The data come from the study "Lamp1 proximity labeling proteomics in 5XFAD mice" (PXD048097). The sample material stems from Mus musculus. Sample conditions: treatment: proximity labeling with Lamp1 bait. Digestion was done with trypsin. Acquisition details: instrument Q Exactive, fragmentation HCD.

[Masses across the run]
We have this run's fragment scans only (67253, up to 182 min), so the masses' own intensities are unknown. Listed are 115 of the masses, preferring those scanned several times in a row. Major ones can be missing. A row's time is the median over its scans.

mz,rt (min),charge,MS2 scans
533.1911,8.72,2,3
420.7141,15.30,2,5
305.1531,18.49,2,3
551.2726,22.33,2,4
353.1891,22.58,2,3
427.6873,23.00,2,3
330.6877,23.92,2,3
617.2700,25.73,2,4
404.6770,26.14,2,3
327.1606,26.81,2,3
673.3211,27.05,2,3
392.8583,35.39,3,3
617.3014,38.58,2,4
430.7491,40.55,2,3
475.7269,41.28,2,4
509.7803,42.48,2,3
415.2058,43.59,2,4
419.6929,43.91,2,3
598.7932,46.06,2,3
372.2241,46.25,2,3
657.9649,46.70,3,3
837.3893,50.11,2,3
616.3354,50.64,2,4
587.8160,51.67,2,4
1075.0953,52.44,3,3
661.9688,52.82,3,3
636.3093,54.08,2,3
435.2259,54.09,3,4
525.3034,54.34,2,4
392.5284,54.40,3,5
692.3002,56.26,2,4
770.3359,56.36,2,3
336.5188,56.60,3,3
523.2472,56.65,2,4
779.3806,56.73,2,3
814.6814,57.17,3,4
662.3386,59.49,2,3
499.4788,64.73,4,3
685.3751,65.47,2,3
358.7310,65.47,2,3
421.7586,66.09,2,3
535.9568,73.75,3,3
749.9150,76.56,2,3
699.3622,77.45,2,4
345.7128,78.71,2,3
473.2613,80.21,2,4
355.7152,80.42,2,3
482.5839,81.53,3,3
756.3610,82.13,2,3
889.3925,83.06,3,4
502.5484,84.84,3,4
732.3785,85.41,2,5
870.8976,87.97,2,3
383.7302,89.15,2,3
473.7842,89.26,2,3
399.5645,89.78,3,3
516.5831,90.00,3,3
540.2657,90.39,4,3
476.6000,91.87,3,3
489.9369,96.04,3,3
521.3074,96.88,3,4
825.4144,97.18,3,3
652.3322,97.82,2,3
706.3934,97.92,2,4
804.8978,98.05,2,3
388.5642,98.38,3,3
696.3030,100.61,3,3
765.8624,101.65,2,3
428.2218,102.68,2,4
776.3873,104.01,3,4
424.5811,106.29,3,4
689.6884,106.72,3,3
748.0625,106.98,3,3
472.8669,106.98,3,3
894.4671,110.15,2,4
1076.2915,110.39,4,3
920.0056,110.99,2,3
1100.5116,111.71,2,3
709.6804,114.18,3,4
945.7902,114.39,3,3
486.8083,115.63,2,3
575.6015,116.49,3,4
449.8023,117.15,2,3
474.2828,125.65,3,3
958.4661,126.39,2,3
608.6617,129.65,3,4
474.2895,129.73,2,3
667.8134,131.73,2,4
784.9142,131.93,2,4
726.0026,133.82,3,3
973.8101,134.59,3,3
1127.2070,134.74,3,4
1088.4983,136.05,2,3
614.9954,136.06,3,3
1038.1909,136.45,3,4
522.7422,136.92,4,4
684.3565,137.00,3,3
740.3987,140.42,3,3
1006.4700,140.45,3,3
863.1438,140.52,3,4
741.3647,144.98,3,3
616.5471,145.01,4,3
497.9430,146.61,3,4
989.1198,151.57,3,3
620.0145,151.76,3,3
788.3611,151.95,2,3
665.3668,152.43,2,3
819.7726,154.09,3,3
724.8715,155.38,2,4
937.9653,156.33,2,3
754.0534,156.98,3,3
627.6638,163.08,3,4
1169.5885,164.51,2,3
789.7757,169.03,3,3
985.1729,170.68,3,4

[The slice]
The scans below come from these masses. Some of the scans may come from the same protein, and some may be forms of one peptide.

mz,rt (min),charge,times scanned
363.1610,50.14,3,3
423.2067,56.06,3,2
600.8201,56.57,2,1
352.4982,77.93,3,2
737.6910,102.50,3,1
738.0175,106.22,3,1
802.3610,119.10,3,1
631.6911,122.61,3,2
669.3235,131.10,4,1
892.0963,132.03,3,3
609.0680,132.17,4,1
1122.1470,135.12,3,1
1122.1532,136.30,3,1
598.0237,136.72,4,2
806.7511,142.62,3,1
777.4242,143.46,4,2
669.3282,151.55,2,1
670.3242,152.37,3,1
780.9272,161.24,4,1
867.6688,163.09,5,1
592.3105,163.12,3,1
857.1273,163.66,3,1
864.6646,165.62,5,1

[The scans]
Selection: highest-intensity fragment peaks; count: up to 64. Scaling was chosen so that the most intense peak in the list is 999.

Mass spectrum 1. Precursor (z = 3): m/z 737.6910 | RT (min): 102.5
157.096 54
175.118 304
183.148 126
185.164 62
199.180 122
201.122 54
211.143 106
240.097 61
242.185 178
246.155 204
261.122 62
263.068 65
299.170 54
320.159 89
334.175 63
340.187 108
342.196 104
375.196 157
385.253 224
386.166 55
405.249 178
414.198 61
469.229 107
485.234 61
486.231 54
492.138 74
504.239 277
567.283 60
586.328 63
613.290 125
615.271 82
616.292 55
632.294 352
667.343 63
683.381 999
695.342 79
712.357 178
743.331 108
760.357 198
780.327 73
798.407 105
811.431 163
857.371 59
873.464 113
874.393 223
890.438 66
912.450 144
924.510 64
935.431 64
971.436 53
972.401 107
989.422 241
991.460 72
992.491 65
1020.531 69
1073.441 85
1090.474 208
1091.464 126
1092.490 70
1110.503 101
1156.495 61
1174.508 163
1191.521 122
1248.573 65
Suggested sequence: LKYPLEEFTTDNQQEEAR
Reliability: 99%
Competing matches: none found
Interpreted peaks:
  175.118 y1+
  183.148 PL-CO internal
  211.143 PL internal
  242.185 b2+
  246.155 y2+
  261.122 YP internal
  340.187 PLE internal
  375.196 y3+
  386.166 QQE internal
  405.249 b3+
  469.229 PLEE internal
  486.231 y4-H2O+
  504.239 y4+
  615.271 y5-NH3+
  616.292 PLEEF internal
  632.294 y5+
  743.331 y6-NH3+
  760.357 y6+
  857.371 y7-NH3+
  873.464 b7+
  874.393 y7+
  972.401 y8-NH3+
  989.422 y8+
  1020.531 b8+
  1073.441 y9-NH3+
  1090.474 y9+
  1174.508 y10-NH3+
  1191.521 y10+

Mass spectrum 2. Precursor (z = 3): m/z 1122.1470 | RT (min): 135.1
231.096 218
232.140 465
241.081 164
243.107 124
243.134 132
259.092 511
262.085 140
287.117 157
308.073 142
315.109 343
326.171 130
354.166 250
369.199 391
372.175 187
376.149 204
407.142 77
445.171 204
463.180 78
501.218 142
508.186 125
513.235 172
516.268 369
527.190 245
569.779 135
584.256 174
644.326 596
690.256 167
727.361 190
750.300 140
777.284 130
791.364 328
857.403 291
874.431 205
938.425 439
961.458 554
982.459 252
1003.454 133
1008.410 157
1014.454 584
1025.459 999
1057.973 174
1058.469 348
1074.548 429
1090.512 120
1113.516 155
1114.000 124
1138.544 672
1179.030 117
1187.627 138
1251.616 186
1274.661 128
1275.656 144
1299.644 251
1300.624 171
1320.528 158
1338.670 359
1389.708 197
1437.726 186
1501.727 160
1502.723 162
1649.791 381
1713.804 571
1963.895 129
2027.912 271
Suggested sequence: EELETC[Carbamidomethyl]M[Oxidation]VNQSPGC[Carbamidomethyl]PDYSILSFM[Oxidation]GAFHGR
Reliability: 99%
Competing matches: none found
Interpreted peaks:
  231.096 a2+
  232.140 y2+
  241.081 b2-H2O+
  243.107 NQ internal
  243.134 EL internal
  259.092 b2+
  262.085 TC[Carbamidomethyl] internal
  308.073 C[Carbamidomethyl]M[Oxidation] internal
  354.166 b3-H2O+
  369.199 y3+
  372.175 b3+
  376.149 PDY internal
  407.142 C[Carbamidomethyl]M[Oxidation]V internal
  463.180 PDYS internal
  501.218 b4+
  508.186 TC[Carbamidomethyl]M[Oxidation]V internal
  513.235 y9++
  516.268 y4+
  527.190 PGC[Carbamidomethyl]PD internal
  569.779 y10++
  584.256 b5-H2O+
  644.326 y6+
  690.256 PGC[Carbamidomethyl]PDY internal
  727.361 y7-CH4SO+
  791.364 y7+
  857.403 y15++
  874.431 y8-CH4SO+
  938.425 y8+
  961.458 y9-CH4SO+
  982.459 y18-CH4SO++
  1008.410 b8+
  1014.454 y18++
  1025.459 y9+
  1057.973 y19++
  1058.469 y19++ isotope
  1074.548 y10-CH4SO+
  1138.544 y10+
  1179.030 y21++
  1187.627 y11-CH4SO+
  1251.616 y11+
  1274.661 y12-CH4SO+
  1275.656 y12-CH4SO+ isotope
  1338.670 y12+
  1437.726 y13-CH4SO+
  1501.727 y13+
  1502.723 y13+ isotope
  1713.804 y15+
  2027.912 y18+

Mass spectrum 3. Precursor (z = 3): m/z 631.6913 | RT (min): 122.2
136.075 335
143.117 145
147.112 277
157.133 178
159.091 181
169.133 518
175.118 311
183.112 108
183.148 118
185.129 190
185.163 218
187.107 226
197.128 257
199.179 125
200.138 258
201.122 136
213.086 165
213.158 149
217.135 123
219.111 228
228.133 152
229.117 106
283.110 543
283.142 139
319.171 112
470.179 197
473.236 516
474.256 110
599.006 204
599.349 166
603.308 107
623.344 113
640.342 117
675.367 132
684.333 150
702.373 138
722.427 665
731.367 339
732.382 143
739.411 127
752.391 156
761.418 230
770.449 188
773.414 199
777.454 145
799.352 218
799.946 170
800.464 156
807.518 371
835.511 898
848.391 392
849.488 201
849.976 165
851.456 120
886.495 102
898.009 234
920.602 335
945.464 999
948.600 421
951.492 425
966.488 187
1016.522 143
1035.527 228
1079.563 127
Suggested sequence: INRPALGILPPENFVDK
Reliability: 65%
Competing matches: none found
Interpreted peaks:
  147.112 y1+
  200.138 a2+
  228.133 b2+
  473.236 y8++
  684.333 PPENFV internal
  722.427 b7+
  807.518 a8+
  835.511 b8+
  920.602 a9+
  945.464 y8+
  948.600 b9+

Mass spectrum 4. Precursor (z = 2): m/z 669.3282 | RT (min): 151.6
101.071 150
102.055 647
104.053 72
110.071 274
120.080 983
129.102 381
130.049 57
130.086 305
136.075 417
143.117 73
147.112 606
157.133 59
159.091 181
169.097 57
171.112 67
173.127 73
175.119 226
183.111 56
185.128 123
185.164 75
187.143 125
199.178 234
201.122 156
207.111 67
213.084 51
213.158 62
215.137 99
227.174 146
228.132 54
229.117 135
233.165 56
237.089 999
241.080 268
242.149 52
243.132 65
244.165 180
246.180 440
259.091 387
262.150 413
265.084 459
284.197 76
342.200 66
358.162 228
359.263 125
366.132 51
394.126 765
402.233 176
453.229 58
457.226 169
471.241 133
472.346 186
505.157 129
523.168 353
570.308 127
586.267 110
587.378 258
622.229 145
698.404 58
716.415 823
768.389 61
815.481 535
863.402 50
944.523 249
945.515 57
Suggested sequence: C[Trioxidation]LEEVEDLIVK
Reliability: 85%
Competing matches: none found
Interpreted peaks:
  102.055 imm E
  129.102 y1-H2O+
  130.086 y1-NH3+
  147.112 y1+
  185.164 IV-CO internal
  199.178 LI-CO internal
  201.122 EV-CO internal
  213.158 IV internal
  215.137 LE-CO internal
  227.174 LI internal
  229.117 EV internal
  237.089 a2+
  241.080 EE-H2O internal
  243.132 LE internal
  246.180 y2+
  259.091 EE internal
  265.084 b2+
  342.200 DLI internal
  359.263 y3+
  366.132 a3+
  394.126 b3+
  457.226 VEDL internal
  471.241 LEEV internal
  472.346 y4+
  505.157 b4-H2O+
  523.168 b4+
  587.378 y5+
  622.229 b5+
  698.404 y6-H2O+
  716.415 y6+
  815.481 y7+
  944.523 y8+

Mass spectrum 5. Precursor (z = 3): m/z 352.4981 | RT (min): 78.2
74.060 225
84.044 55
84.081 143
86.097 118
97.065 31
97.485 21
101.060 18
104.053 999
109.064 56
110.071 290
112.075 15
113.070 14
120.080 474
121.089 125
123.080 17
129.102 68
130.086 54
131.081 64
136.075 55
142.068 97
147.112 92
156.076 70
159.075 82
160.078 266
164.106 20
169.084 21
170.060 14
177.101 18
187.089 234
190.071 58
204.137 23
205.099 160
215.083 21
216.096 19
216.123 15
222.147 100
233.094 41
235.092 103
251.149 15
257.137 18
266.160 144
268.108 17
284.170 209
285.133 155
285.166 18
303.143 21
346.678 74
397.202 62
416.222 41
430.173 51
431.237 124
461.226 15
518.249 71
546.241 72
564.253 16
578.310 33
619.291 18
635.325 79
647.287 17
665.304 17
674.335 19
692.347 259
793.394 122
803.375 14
Suggested sequence: MMTGGFFHK
Reliability: 99%
Competing matches: none found
Interpreted peaks:
  74.060 y1++
  84.081 imm K-NH3
  104.053 imm M
  110.071 imm H
  120.080 imm F
  129.102 y1-H2O+
  130.086 y1-NH3+
  131.081 TG-CO internal
  147.112 y1+
  159.075 TG internal
  205.099 MT-CO internal
  215.083 MT-H2O internal
  216.096 TGG internal
  216.123 y3++
  233.094 MT internal
  235.092 a2+
  257.137 FH-CO internal
  266.160 y2-H2O+
  284.170 y2+
  285.133 FH internal
  346.678 y6++
  397.202 y7++
  431.237 y3+
  578.310 y4+
  635.325 y5+
  692.347 y6+
  793.394 y7+

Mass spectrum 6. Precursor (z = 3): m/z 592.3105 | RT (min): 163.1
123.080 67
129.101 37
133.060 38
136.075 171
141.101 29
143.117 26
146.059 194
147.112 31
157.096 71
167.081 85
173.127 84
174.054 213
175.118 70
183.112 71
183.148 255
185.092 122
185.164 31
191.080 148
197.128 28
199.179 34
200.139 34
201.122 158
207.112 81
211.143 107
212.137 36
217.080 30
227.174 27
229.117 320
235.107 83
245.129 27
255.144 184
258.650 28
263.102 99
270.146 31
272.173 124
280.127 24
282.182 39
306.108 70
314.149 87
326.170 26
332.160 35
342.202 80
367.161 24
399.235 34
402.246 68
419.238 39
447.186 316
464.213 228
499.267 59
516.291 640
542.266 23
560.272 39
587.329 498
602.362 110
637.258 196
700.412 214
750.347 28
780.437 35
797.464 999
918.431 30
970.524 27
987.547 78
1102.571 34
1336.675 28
Suggested sequence: IDIPSFDW[Trp->Kynurenin]PIAPFPR
Reliability: 90%
Competing matches: none found
Interpreted peaks:
  157.096 PS-CO internal
  167.081 PS-H2O internal
  175.118 y1+
  183.148 IP-CO internal
  185.092 PS internal
  201.122 a2+
  207.112 SF-CO internal
  211.143 IP internal
  229.117 b2+
  235.107 SF internal
  245.129 PF internal
  255.144 y2-NH3+
  258.650 y4++
  263.102 FD internal
  272.173 y2+
  282.182 PIA internal
  306.108 DW[Trp->Kynurenin] internal
  314.149 PSF-H2O internal
  326.170 DIP internal
  332.160 PSF internal
  342.202 b3+
  399.235 y7++
  419.238 y3+
  447.186 PSFD internal
  499.267 y4-NH3+
  516.291 y4+
  587.329 y5+
  637.258 PSFDW[Trp->Kynurenin] internal
  700.412 y6+
  780.437 y7-NH3+
  797.464 y7+
  970.524 y8-NH3+
  987.547 y8+
  1102.571 y9+
  1336.675 y11+

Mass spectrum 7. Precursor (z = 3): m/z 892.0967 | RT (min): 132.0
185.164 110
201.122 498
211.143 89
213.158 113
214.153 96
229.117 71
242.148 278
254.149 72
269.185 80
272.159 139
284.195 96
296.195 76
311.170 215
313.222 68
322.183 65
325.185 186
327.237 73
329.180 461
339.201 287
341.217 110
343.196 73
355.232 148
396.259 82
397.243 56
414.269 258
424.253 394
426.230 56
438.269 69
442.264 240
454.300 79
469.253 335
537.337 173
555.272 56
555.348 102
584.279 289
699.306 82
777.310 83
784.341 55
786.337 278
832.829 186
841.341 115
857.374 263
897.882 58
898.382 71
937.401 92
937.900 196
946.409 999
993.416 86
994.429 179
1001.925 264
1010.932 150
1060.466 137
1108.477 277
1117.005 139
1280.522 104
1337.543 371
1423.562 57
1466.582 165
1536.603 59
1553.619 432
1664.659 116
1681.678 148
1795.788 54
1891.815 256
Suggested sequence: TVAGIIVEPIQSEGGDNHASDDFFR
Reliability: 99%
Competing matches: none found
Interpreted peaks:
  185.164 IV-CO internal
  201.122 b2+
  211.143 PI internal
  213.158 IV internal
  214.153 IQ-CO internal
  229.117 VE internal
  242.148 IQ internal
  254.149 b3-H2O+
  272.159 b3+
  284.195 GII internal
  311.170 b4-H2O+
  322.183 y2+
  329.180 b4+
  339.201 PIQ internal
  341.217 VAGI internal
  355.232 AGII internal
  414.269 a5+
  424.253 b5-H2O+
  426.230 PIQS internal
  442.264 b5+
  469.253 y3+
  537.337 b6-H2O+
  555.272 PIQSE internal
  555.348 b6+
  584.279 y4+
  699.306 y5+
  777.310 y14++
  786.337 y6+
  832.829 y15-NH3++
  841.341 y15++
  857.374 y7+
  897.882 y16++
  898.382 y16++ isotope
  937.401 y17-H2O++
  937.900 y17-NH3++
  946.409 y17++
  994.429 y8+
  1001.925 y18-H2O++
  1010.932 y18++
  1060.466 y19++
  1108.477 y9+
  1117.005 y20++
  1280.522 y11+
  1337.543 y12+
  1466.582 y13+
  1536.603 y14-NH3+
  1553.619 y14+
  1664.659 y15-NH3+
  1681.678 y15+
  1891.815 y17+

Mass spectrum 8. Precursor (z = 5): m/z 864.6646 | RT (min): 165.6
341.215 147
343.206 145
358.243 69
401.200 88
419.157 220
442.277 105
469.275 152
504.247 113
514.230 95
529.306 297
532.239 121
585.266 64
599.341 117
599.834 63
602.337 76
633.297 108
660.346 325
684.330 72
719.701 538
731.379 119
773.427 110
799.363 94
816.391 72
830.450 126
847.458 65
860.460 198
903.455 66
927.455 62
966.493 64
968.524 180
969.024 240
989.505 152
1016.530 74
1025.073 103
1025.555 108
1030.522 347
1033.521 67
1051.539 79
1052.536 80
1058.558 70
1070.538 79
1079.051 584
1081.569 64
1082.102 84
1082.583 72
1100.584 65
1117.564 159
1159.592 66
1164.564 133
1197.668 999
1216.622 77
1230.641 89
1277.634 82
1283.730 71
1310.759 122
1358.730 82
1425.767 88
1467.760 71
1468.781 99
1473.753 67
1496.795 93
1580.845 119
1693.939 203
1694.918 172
Suggested sequence: LVQQPQNASTFIN[Deamidated]RPALGILPPENFVDKLQESLMSVAPR
Reliability: 65%
Competing matches: LVQQPQNASTFINRPALGILPPENFVDKLQESLMSVAPR as its M+1 isotope (confidence 15%); LVQQPQN[Deamidated]ASTFINRPALGILPPENFVDKLQESLMSVAPR (confidence 5%)
Interpreted peaks, assuming the first:
  341.215 b3+
  343.206 y3+
  442.277 y4+
  469.275 b4+
  529.306 y5+
  585.266 PPENF internal
  660.346 y6+
  684.330 PPENFV internal
  719.701 y19+++
  773.427 y7+
  860.460 y8+
  966.493 b9+
  969.024 b18++
  989.505 y9+
  1025.555 b19++
  1030.522 y18++
  1070.538 y19-NH3++
  1079.051 y19++
  1082.102 b20++
  1117.564 y10+
  1230.641 y11+
  1358.730 y12+
  1473.753 y13+
  1496.795 y27++

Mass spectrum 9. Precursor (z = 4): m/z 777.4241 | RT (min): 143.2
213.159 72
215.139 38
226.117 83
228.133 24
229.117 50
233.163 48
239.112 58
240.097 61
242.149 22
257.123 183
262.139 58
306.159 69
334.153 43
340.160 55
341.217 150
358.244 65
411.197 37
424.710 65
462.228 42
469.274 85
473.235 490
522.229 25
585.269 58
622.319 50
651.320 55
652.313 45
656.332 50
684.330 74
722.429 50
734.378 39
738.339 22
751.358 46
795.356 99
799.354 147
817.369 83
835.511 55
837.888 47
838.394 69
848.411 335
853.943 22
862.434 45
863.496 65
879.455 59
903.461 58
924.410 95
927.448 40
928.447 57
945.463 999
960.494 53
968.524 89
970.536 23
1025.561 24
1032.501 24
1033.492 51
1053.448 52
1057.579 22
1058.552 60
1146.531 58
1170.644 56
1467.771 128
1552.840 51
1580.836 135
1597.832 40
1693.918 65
Suggested sequence: LVQQPQNASTFINRPALGILPPENFVDK
Reliability: 90%
Competing matches: none found
Interpreted peaks:
  213.159 b2+
  226.117 QP internal
  228.133 VQ internal
  242.149 ALG internal
  257.123 QQ internal
  262.139 y2+
  340.160 PQN internal
  341.217 b3+
  411.197 PQNA internal
  424.710 y7++
  469.274 b4+
  473.235 y8++
  622.319 y5+
  684.330 PPENFV internal
  751.358 y6+
  848.411 y7+
  862.434 b8-NH3+
  879.455 b8+
  927.448 y8-H2O+
  928.447 y8-NH3+
  945.463 y8+
  968.524 b18++
  1058.552 y9+
  1597.832 b14+

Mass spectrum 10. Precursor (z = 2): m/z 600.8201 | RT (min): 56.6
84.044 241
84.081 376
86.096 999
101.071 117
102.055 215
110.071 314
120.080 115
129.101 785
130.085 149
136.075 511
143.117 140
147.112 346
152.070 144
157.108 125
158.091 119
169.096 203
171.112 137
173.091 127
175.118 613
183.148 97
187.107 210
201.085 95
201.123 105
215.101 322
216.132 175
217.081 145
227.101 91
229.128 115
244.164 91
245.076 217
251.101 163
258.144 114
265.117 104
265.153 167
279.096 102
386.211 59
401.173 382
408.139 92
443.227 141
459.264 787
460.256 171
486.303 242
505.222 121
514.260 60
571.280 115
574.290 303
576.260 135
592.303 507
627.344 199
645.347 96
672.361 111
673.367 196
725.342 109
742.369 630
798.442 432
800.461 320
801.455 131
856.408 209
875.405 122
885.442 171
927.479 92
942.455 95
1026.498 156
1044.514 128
Suggested sequence: REDLLN[Deamidated]NVAR
Reliability: 99%
Competing matches: none found
Interpreted peaks:
  84.044 imm E-H2O
  86.096 imm L/I
  102.055 imm E
  157.108 y1-H2O+
  158.091 y1-NH3+
  175.118 y1+
  229.128 y2-NH3+
  401.173 b3+
  459.264 y4+
  514.260 b4+
  574.290 y5+
  592.303 p-NH3++
  627.344 b5+
  725.342 b6-NH3+
  742.369 b6+
  800.461 y7+
  856.408 b7+
  1026.498 b9+
  1044.514 y9+

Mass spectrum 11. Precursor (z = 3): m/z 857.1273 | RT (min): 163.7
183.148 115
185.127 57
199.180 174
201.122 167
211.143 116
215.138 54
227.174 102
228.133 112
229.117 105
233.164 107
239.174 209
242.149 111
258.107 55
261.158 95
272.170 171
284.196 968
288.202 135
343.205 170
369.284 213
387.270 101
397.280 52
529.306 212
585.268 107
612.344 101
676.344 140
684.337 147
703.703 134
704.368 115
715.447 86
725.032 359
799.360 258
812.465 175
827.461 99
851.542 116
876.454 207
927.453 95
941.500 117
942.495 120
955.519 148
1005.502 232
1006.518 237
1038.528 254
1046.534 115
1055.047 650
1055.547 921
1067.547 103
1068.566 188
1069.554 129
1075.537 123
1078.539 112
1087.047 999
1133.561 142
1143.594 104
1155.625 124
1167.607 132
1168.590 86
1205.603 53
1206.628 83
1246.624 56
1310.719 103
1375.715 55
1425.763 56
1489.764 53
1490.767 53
Suggested sequence: LGILPPENFVDKLQESLM[Oxidation]SVAPR
Reliability: 99%
Competing matches: none found
Interpreted peaks:
  183.148 LP-CO internal
  199.180 IL-CO internal
  201.122 SL internal
  211.143 LP internal
  227.174 IL internal
  242.149 LQ internal
  258.107 QE internal
  272.170 y2+
  284.196 b3+
  343.205 y3+
  369.284 a4+
  397.280 b4+
  529.306 y5+
  585.268 PPENF internal
  612.344 y6-CH4SO+
  676.344 y6+
  684.337 PPENFV internal
  812.465 y8-CH4SO+
  876.454 y8+
  941.500 y9-CH4SO+
  1005.502 y9+
  1006.518 y18-CH4SO++
  1038.528 y18++
  1055.047 y19-CH4SO++
  1055.547 b19-H2O++
  1069.554 y10-CH4SO+
  1078.539 y19-NH3++
  1087.047 y19++
  1133.561 y10+
  1143.594 y20++
  1425.763 y13-CH4SO+
  1489.764 y13+
  1490.767 y13+ isotope

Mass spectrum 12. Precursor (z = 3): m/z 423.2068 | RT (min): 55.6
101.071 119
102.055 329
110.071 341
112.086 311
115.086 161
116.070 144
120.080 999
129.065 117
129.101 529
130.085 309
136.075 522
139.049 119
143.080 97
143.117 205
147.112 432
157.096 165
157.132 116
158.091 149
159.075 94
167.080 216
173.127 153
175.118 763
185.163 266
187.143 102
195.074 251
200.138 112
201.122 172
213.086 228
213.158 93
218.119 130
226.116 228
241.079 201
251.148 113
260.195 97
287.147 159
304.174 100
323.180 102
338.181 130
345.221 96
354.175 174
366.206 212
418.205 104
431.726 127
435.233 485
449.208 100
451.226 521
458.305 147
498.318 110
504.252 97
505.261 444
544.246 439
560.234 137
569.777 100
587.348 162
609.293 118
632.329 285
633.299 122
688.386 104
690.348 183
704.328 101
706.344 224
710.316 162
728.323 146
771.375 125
Suggested sequence: EEFRPSAP[Oxidation]YR
Reliability: 60%
Competing matches: none found
Interpreted peaks:
  102.055 a1+
  112.086 imm R-NH3
  120.080 imm F
  136.075 imm Y
  158.091 y1-NH3+
  175.118 y1+
  226.116 y3++
  241.079 b2-H2O+
  338.181 y2+
  431.726 y7++
  451.226 y3+
  504.252 y4-H2O+
  505.261 y8++
  544.246 b4-H2O+
  569.777 y9++
  609.293 y5+
  706.344 y6+
  728.323 b6-H2O+

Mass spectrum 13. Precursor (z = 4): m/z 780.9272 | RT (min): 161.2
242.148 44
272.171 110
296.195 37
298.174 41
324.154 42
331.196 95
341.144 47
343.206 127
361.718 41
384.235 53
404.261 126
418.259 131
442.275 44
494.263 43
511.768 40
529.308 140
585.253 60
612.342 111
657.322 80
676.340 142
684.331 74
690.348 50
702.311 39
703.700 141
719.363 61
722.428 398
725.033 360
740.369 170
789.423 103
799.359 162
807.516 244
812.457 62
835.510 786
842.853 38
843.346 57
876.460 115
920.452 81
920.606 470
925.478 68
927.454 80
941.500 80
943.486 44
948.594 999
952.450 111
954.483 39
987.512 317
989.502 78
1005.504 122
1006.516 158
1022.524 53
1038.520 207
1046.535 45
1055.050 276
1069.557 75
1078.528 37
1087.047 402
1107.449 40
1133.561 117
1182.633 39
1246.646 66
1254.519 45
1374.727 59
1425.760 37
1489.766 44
Compared with scan 11, the neutral mass is about 551.32 Da heavier. Shared peaks include that scan's y5+, y6+, y8+, y9+, y10+, y13+, y18++ and y19++. Shifted by that mass: scan 11's b3+ to 835.510 (b8+ here), b4+ to 948.594 (b9+ here).
Suggested sequence: INRPALGILPPENFVDKLQESLM[Oxidation]SVAPR
Reliability: 99%
Competing matches: none found
Interpreted peaks:
  242.148 LQ internal
  272.171 y2+
  324.154 PPE internal
  341.144 PEN internal
  343.206 y3+
  361.718 b7++
  384.235 b3+
  418.259 b8++
  442.275 y4+
  529.308 y5+
  612.342 y6-CH4SO+
  676.340 y6+
  684.331 PPENFV internal
  702.311 PENFVD internal
  722.428 b7+
  725.033 y19+++
  789.423 y7+
  807.516 a8+
  812.457 y8-CH4SO+
  835.510 b8+
  876.460 y8+
  920.606 a9+
  925.478 y16++
  941.500 y9-CH4SO+
  948.594 b9+
  1005.504 y9+
  1006.516 y18-CH4SO++
  1038.520 y18++
  1055.050 y19-CH4SO++
  1069.557 y10-CH4SO+
  1078.528 y19-NH3++
  1087.047 y19++
  1133.561 y10+
  1246.646 y11+
  1374.727 y12+
  1425.760 y13-CH4SO+
  1489.766 y13+

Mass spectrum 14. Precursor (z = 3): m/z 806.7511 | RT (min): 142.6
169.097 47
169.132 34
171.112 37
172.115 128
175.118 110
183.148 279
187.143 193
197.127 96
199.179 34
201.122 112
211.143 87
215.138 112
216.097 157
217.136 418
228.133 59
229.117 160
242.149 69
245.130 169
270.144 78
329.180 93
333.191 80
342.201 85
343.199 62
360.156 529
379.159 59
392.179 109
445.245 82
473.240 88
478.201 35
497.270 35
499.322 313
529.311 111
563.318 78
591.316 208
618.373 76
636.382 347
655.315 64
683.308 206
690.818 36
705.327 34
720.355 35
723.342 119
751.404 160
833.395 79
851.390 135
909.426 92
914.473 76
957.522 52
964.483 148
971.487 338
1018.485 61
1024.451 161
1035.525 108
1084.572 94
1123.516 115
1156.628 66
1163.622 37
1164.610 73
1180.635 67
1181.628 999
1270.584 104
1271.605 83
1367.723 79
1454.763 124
Suggested sequence: MLDLYSQISSVPIGYN[Deamidated]HPALAK
Reliability: 99%
Competing matches: none found
Interpreted peaks:
  169.097 PA internal
  169.132 VP-CO internal
  171.112 IG internal
  183.148 PI-CO internal
  197.127 VP internal
  201.122 y2-NH3+
  211.143 PI internal
  216.097 SQ internal
  217.136 a2+
  229.117 LD internal
  242.149 QI internal
  245.130 b2+
  329.180 SQI internal
  342.201 LDL internal
  360.156 b3+
  379.159 YSQ internal
  392.179 DLY internal
  445.245 a4+
  473.240 b4+
  499.322 y5+
  591.316 y11++
  636.382 y6+
  683.308 PIGYN[Deamidated]H internal
  705.327 b6-H2O+
  723.342 b6+
  751.404 y7+
  851.390 b7+
  914.473 y8+
  964.483 b8+
  971.487 y9+
  1084.572 y10+
  1164.610 y11-NH3+
  1181.628 y11+
  1367.723 y13+
  1454.763 y14+

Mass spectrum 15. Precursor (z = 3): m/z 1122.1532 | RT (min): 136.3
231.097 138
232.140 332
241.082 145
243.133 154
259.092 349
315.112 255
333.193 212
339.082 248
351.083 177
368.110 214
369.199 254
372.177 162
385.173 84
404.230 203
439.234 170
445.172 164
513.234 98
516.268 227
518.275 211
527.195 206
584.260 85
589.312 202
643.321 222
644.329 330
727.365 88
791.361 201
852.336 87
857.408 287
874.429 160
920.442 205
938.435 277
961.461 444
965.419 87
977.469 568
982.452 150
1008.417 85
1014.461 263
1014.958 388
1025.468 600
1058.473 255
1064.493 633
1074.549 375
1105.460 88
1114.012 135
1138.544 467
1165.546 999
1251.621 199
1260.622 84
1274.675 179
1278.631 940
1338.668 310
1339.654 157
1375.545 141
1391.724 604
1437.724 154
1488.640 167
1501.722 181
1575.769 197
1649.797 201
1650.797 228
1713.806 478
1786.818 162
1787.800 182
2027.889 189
The same precursor as scan 2. Shared peaks include that scan's y10+, y11+, y12+, y13+, y15+, y15++, y18+ and y18++.
Suggested sequence: EELETC[Carbamidomethyl]M[Oxidation]VNQSPGC[Carbamidomethyl]PDYSILSFM[Oxidation]GAFHGR
Reliability: 99%
Competing matches: none found
Interpreted peaks:
  231.097 a2+
  232.140 y2+
  241.082 b2-H2O+
  259.092 b2+
  315.112 PGC[Carbamidomethyl] internal
  369.199 y3+
  372.177 b3+
  513.234 y9++
  516.268 y4+
  527.195 PGC[Carbamidomethyl]PD internal
  584.260 b5-H2O+
  644.329 y6+
  727.365 y7-CH4SO+
  791.361 y7+
  857.408 y15++
  874.429 y8-CH4SO+
  938.435 y8+
  961.461 y9-CH4SO+
  1014.461 y18++
  1014.958 y18++ isotope
  1025.468 y9+
  1074.549 y10-CH4SO+
  1138.544 y10+
  1251.621 y11+
  1338.668 y12+
  1437.724 y13-CH4SO+
  1488.640 y26-NH3++
  1501.722 y13+
  1713.806 y15+
  2027.889 y18+

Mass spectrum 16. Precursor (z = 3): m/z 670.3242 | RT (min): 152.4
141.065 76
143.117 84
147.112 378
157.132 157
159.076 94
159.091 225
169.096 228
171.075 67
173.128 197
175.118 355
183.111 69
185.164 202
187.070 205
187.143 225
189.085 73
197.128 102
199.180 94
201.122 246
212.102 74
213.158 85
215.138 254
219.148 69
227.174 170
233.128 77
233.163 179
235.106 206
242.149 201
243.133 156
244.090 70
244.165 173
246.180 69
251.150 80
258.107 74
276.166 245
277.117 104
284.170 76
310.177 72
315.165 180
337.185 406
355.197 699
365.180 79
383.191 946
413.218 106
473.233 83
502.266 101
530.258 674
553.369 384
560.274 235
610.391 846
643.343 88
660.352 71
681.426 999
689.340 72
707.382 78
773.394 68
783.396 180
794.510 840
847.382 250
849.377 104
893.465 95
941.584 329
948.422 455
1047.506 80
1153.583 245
Suggested sequence: LQEAMFELVTSEASYYK
Reliability: 90%
Competing matches: none found
Interpreted peaks:
  147.112 y1+
  242.149 b2+
  310.177 y2+
  473.233 y3+
  560.274 y4+
  847.382 y7+
  849.377 b7+
  948.422 y8+
  1047.506 y9+

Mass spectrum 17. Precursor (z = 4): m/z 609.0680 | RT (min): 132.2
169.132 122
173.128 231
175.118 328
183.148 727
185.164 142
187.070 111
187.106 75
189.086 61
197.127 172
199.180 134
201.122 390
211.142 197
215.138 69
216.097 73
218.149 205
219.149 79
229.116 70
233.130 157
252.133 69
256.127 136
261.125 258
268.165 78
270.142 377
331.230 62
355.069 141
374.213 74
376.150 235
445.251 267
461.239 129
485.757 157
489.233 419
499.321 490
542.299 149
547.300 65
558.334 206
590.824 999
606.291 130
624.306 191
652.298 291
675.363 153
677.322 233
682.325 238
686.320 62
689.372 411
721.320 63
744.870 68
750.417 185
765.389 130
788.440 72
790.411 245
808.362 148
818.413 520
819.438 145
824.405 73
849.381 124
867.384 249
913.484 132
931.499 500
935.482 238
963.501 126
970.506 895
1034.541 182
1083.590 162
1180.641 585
Suggested sequence: M[Oxidation]LDLYSQISSVPIGYNHPALAK
Reliability: 99%
Competing matches: none found
Interpreted peaks:
  183.148 PI-CO internal
  187.106 SV internal
  197.127 b2-CH4SO+
  201.122 y2-NH3+
  211.142 PI internal
  216.097 SQ internal
  218.149 y2+
  229.116 LD internal
  233.130 a2+
  261.125 b2+
  268.165 PIG internal
  331.230 y3+
  376.150 b3+
  461.239 a4+
  485.757 y9++
  489.233 b4+
  499.321 y5+
  542.299 y10++
  590.824 y11++
  624.306 a5+
  652.298 b5+
  675.363 y13-NH3++
  682.325 PIGYNH internal
  721.320 b6-H2O+
  750.417 y7+
  849.381 b7-H2O+
  867.384 b7+
  913.484 y8+
  970.506 y9+
  1083.590 y10+
  1180.641 y11+

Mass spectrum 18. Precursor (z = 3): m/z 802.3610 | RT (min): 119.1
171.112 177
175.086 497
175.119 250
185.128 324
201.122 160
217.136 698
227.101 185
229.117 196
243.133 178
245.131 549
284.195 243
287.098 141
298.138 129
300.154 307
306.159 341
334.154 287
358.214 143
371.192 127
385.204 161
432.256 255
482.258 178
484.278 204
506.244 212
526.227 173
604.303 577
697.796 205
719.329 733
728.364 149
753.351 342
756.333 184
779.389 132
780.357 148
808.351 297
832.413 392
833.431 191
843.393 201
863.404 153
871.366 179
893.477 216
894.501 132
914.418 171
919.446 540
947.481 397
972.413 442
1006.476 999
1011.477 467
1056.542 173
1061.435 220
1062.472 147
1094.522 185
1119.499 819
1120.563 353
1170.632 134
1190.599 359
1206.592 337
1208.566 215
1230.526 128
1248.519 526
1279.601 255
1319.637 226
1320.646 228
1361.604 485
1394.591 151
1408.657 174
Suggested sequence: FWAHEHWGLDDPADVM[Oxidation]TFSK
Reliability: 90%
Competing matches: none found
Interpreted peaks:
  306.159 a2+
  334.154 b2+
  482.258 y4+
  506.244 y9++
  526.227 b8++
  697.796 b11++
  728.364 y6+
  779.389 y7-CH4SO+
  780.357 a6+
  808.351 b6+
  843.393 y7+
  914.418 y8+
  947.481 y9-CH4SO+
  1011.477 y9+
  1394.591 b11+
Probable co-eluting peptide: LAVEALSSLDGDLSGR, 2+, precursor 801.92. Ions: y1+ 175.119, b2+ 185.128, b3+ 284.195, y4+ 432.256, b5+ 484.278, y6+ 604.303, y7+ 719.329, y8+ 832.413, y9+ 919.446, y10+ 1006.476, y12+ 1190.599, y13+ 1319.637

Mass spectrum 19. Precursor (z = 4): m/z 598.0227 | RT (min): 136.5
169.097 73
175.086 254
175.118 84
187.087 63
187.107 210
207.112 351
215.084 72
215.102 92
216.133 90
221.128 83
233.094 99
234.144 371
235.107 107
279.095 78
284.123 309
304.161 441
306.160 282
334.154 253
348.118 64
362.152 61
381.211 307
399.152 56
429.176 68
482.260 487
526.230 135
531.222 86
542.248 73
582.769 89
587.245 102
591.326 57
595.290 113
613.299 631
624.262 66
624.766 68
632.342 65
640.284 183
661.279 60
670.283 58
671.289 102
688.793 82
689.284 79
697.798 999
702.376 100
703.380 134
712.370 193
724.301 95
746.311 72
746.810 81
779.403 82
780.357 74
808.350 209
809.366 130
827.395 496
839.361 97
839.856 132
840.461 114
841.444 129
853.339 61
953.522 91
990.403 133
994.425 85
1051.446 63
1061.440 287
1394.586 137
Relative to scan 18, the neutral mass is about 16.00 Da lighter. Shared peaks include scan 18's b2+, b6+, b8++, b11+, b11++ and y4+. Moved by the same mass: that scan's y6+ to 712.370, y7+ to 827.395.
Suggested sequence: FWAHEHWGLDDPADVMTFSK
Reliability: 99%
Competing matches: none found
Interpreted peaks:
  169.097 PA internal
  187.107 DV-CO internal
  207.112 FS-CO internal
  215.084 MT-H2O internal
  215.102 DV internal
  216.133 y2-H2O+
  233.094 MT internal
  234.144 y2+
  235.107 FS internal
  284.123 DPA internal
  306.160 a2+
  334.154 b2+
  381.211 y3+
  399.152 DDPA internal
  482.260 y4+
  526.230 b8++
  542.248 b4+
  582.769 b9++
  595.290 y5-H2O+
  613.299 y5+
  640.284 b10++
  671.289 b5+
  688.793 b11-H2O++
  697.798 b11++
  712.370 y6+
  780.357 a6+
  808.350 b6+
  827.395 y7+
  839.361 b14++
  839.856 b14++ isotope
  994.425 b7+
  1051.446 b8+
  1394.586 b11+

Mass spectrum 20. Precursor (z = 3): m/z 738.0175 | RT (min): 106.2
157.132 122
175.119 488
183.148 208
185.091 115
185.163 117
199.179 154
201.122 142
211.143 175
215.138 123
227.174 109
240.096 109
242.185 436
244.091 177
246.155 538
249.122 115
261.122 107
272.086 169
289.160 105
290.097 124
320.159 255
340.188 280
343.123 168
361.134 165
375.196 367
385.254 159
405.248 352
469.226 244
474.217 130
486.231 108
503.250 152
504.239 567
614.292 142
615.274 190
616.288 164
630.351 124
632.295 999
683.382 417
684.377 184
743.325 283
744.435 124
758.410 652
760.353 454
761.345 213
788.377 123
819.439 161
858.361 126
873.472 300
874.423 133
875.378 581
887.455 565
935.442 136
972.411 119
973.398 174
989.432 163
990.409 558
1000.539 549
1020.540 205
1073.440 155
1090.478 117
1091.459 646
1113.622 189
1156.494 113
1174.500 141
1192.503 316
Against scan 1, the neutral mass is about 0.98 Da heavier. Shared peaks include scan 1's b7+, b8+, y1+, y2+, y3+, y4+, y5+ and y6+. Shifted by that mass: scan 1's y7+ to 875.378, y8+ to 990.409, y9+ to 1091.459, y10+ to 1192.503.
Suggested sequence: LKYPLEEFTTDN[Deamidated]QQEEAR
Reliability: 85%
Competing matches: LKYPLEEFTTDNQ[Deamidated]QEEAR (confidence 15%)
Interpreted peaks, assuming the first:
  175.119 y1+
  183.148 PL-CO internal
  211.143 PL internal
  242.185 b2+
  244.091 N[Deamidated]Q internal
  246.155 y2+
  249.122 FT internal
  261.122 YP internal
  340.188 PLE internal
  375.196 y3+
  405.248 b3+
  469.226 PLEE internal
  486.231 y4-H2O+
  503.250 YPLE internal
  504.239 y4+
  614.292 y5-H2O+
  615.274 y5-NH3+
  632.295 y5+
  743.325 y6-NH3+
  744.435 b6+
  760.353 y6+
  858.361 y7-NH3+
  873.472 b7+
  875.378 y7+
  972.411 y8-H2O+
  990.409 y8+
  1020.540 b8+
  1073.440 y9-H2O+
  1091.459 y9+
  1174.500 y10-H2O+
  1192.503 y10+

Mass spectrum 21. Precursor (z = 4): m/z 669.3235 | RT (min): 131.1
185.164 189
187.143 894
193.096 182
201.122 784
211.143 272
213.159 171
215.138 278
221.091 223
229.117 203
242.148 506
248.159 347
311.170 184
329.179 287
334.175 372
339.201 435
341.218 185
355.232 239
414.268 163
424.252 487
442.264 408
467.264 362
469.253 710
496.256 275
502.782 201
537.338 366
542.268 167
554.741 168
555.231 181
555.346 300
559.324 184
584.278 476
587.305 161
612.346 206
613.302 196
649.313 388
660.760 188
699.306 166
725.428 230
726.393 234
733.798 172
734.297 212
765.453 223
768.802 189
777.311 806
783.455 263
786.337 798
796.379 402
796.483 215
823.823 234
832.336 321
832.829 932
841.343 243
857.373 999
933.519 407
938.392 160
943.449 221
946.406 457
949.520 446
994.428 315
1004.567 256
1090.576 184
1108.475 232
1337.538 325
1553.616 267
Same neutral mass as scan 7, at another charge. Shared peaks include that scan's y7+, y8+, y9+, y12+, y14+, y14++, y15++ and y17++.
Suggested sequence: TVAGIIVEPIQSEGGDNHASDDFFR
Reliability: 99%
Competing matches: none found
Interpreted peaks:
  185.164 IV-CO internal
  201.122 b2+
  211.143 PI internal
  213.159 IV internal
  229.117 VE internal
  242.148 IQ internal
  311.170 b4-H2O+
  329.179 b4+
  339.201 PIQ internal
  341.218 VAGI internal
  355.232 AGII internal
  414.268 a5+
  424.252 b5-H2O+
  442.264 b5+
  469.253 y3+
  537.338 b6-H2O+
  554.741 y9++
  555.346 b6+
  584.278 y4+
  660.760 y12-NH3++
  699.306 y5+
  733.798 y13++
  734.297 y13++ isotope
  765.453 b8-H2O+
  768.802 y14-NH3++
  777.311 y14++
  783.455 b8+
  786.337 y6+
  832.336 y15-H2O++
  832.829 y15-NH3++
  841.343 y15++
  857.373 y7+
  946.406 y17++
  994.428 y8+
  1108.475 y9+
  1337.538 y12+
  1553.616 y14+

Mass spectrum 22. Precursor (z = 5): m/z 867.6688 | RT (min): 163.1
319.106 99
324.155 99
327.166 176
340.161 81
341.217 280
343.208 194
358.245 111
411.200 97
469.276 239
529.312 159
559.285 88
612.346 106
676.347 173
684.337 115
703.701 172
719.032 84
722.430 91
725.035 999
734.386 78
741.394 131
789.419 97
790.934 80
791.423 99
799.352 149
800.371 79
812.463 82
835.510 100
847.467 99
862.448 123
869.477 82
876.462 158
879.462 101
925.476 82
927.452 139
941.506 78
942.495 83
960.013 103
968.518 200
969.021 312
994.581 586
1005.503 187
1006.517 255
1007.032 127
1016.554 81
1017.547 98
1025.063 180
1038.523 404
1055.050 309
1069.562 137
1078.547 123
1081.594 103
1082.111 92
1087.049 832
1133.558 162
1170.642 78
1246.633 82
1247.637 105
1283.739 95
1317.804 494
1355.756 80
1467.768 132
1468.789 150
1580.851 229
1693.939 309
Relative to scan 13, this peptide measures about 1213.63 Da heavier. Shared peaks include that scan's y8+, y9+, y10+, y11+, y16++, y18++, y19++ and y19+++. Shifted by that mass, divided by the ion's charge: that scan's b7++ to 968.518 (b18++ here), b8++ to 1025.063 (b19++ here).
Suggested sequence: LVQQPQNASTFINRPALGILPPENFVDKLQESLM[Oxidation]SVAPR
Reliability: 90%
Competing matches: none found
Interpreted peaks:
  324.155 PPE internal
  340.161 PQN internal
  341.217 b3+
  343.208 y3+
  411.200 PQNA internal
  469.276 b4+
  529.312 y5+
  612.346 y6-CH4SO+
  676.347 y6+
  684.337 PPENFV internal
  725.035 y19+++
  789.419 y7+
  812.463 y8-CH4SO+
  862.448 b8-NH3+
  876.462 y8+
  879.462 b8+
  925.476 y16++
  941.506 y9-CH4SO+
  960.013 b18-NH3++
  968.518 b18++
  969.021 b18++ isotope
  1005.503 y9+
  1006.517 y18-CH4SO++
  1016.554 b19-NH3++
  1025.063 b19++
  1038.523 y18++
  1055.050 y19-CH4SO++
  1069.562 y10-CH4SO+
  1078.547 y19-NH3++
  1081.594 b20++
  1087.049 y19++
  1133.558 y10+
  1246.633 y11+
  1247.637 y11+ isotope

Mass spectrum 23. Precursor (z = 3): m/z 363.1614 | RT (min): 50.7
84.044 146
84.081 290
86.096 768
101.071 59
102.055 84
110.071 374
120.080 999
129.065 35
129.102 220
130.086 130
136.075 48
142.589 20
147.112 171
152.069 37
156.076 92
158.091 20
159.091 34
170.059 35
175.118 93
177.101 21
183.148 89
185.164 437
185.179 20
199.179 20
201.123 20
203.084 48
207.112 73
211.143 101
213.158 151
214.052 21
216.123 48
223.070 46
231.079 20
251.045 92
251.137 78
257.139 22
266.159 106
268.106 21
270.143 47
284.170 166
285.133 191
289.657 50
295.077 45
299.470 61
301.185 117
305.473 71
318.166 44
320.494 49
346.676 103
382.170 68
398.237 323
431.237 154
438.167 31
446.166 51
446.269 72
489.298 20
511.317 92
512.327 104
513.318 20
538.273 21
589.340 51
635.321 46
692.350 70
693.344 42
Relative to scan 5, this peptide measures about 31.99 Da heavier. Shared peaks include scan 5's y1+, y2+, y3+, y3++, y5+, y6+ and y6++.
Suggested sequence: M[Oxidation]M[Oxidation]TGGFFHK
Reliability: 99%
Competing matches: none found
Interpreted peaks:
  84.081 imm K-NH3
  110.071 imm H
  120.080 imm F
  129.102 y1-H2O+
  130.086 y1-NH3+
  142.589 y2++
  147.112 y1+
  216.123 y3++
  231.079 b2-CH4SO+
  266.159 y2-H2O+
  284.170 y2+
  289.657 y4++
  295.077 b2+
  318.166 y5++
  346.676 y6++
  431.237 y3+
  446.166 b5-CH4SO+
  635.321 y5+
  692.350 y6+

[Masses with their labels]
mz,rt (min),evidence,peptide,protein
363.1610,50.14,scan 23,M[Oxidation]M[Oxidation]TGGFFHK,Abat
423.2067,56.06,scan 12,EEFRPSAP[Oxidation]YR (uncertain),"Abat, if the peptide is right"
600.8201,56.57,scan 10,REDLLN[Deamidated]NVAR,Abat
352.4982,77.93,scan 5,MMTGGFFHK,Abat
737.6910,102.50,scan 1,LKYPLEEFTTDNQQEEAR,Abat
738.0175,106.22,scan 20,LKYPLEEFTTDN[Deamidated]QQEEAR (site uncertain),Abat
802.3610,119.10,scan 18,FWAHEHWGLDDPADVM[Oxidation]TFSK,Abat
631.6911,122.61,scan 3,INRPALGILPPENFVDK (uncertain),"Abat, if the peptide is right"
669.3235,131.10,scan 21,TVAGIIVEPIQSEGGDNHASDDFFR,Abat
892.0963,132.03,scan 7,TVAGIIVEPIQSEGGDNHASDDFFR,Abat
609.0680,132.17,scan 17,M[Oxidation]LDLYSQISSVPIGYNHPALAK,Abat
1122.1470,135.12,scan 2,EELETC[Carbamidomethyl]M[Oxidation]VNQSPGC[Carbamidomethyl]PDYSILSFM[Oxidation]GAFHGR,Abat
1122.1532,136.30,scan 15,EELETC[Carbamidomethyl]M[Oxidation]VNQSPGC[Carbamidomethyl]PDYSILSFM[Oxidation]GAFHGR,Abat
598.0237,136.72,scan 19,FWAHEHWGLDDPADVMTFSK,Abat
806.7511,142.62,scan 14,MLDLYSQISSVPIGYN[Deamidated]HPALAK,Abat
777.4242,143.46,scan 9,LVQQPQNASTFINRPALGILPPENFVDK,Abat
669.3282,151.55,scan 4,C[Trioxidation]LEEVEDLIVK,Abat
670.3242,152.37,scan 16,LQEAMFELVTSEASYYK,Ngef
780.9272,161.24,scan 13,INRPALGILPPENFVDKLQESLM[Oxidation]SVAPR,Abat
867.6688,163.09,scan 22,LVQQPQNASTFINRPALGILPPENFVDKLQESLM[Oxidation]SVAPR,Abat
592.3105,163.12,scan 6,IDIPSFDW[Trp->Kynurenin]PIAPFPR,Abat
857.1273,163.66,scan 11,LGILPPENFVDKLQESLM[Oxidation]SVAPR,Abat
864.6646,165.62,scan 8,LVQQPQNASTFIN[Deamidated]RPALGILPPENFVDKLQESLMSVAPR (modification uncertain),Abat

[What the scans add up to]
- Scans 1, 2, 4, 5, 6, 7, 8, 9, 10, 11, 13, 14, 15, 17, 18, 19, 20, 21, 22 and 23: 13 peptides of 4-aminobutyrate aminotransferase, mitochondrial (Abat, P61922). These scans cover residues 93-153, 192-220, 236-279, 286-310, 338-357, 359-367 and 401-410 of its 500 residues. Scans 3 and 12 may belong here too.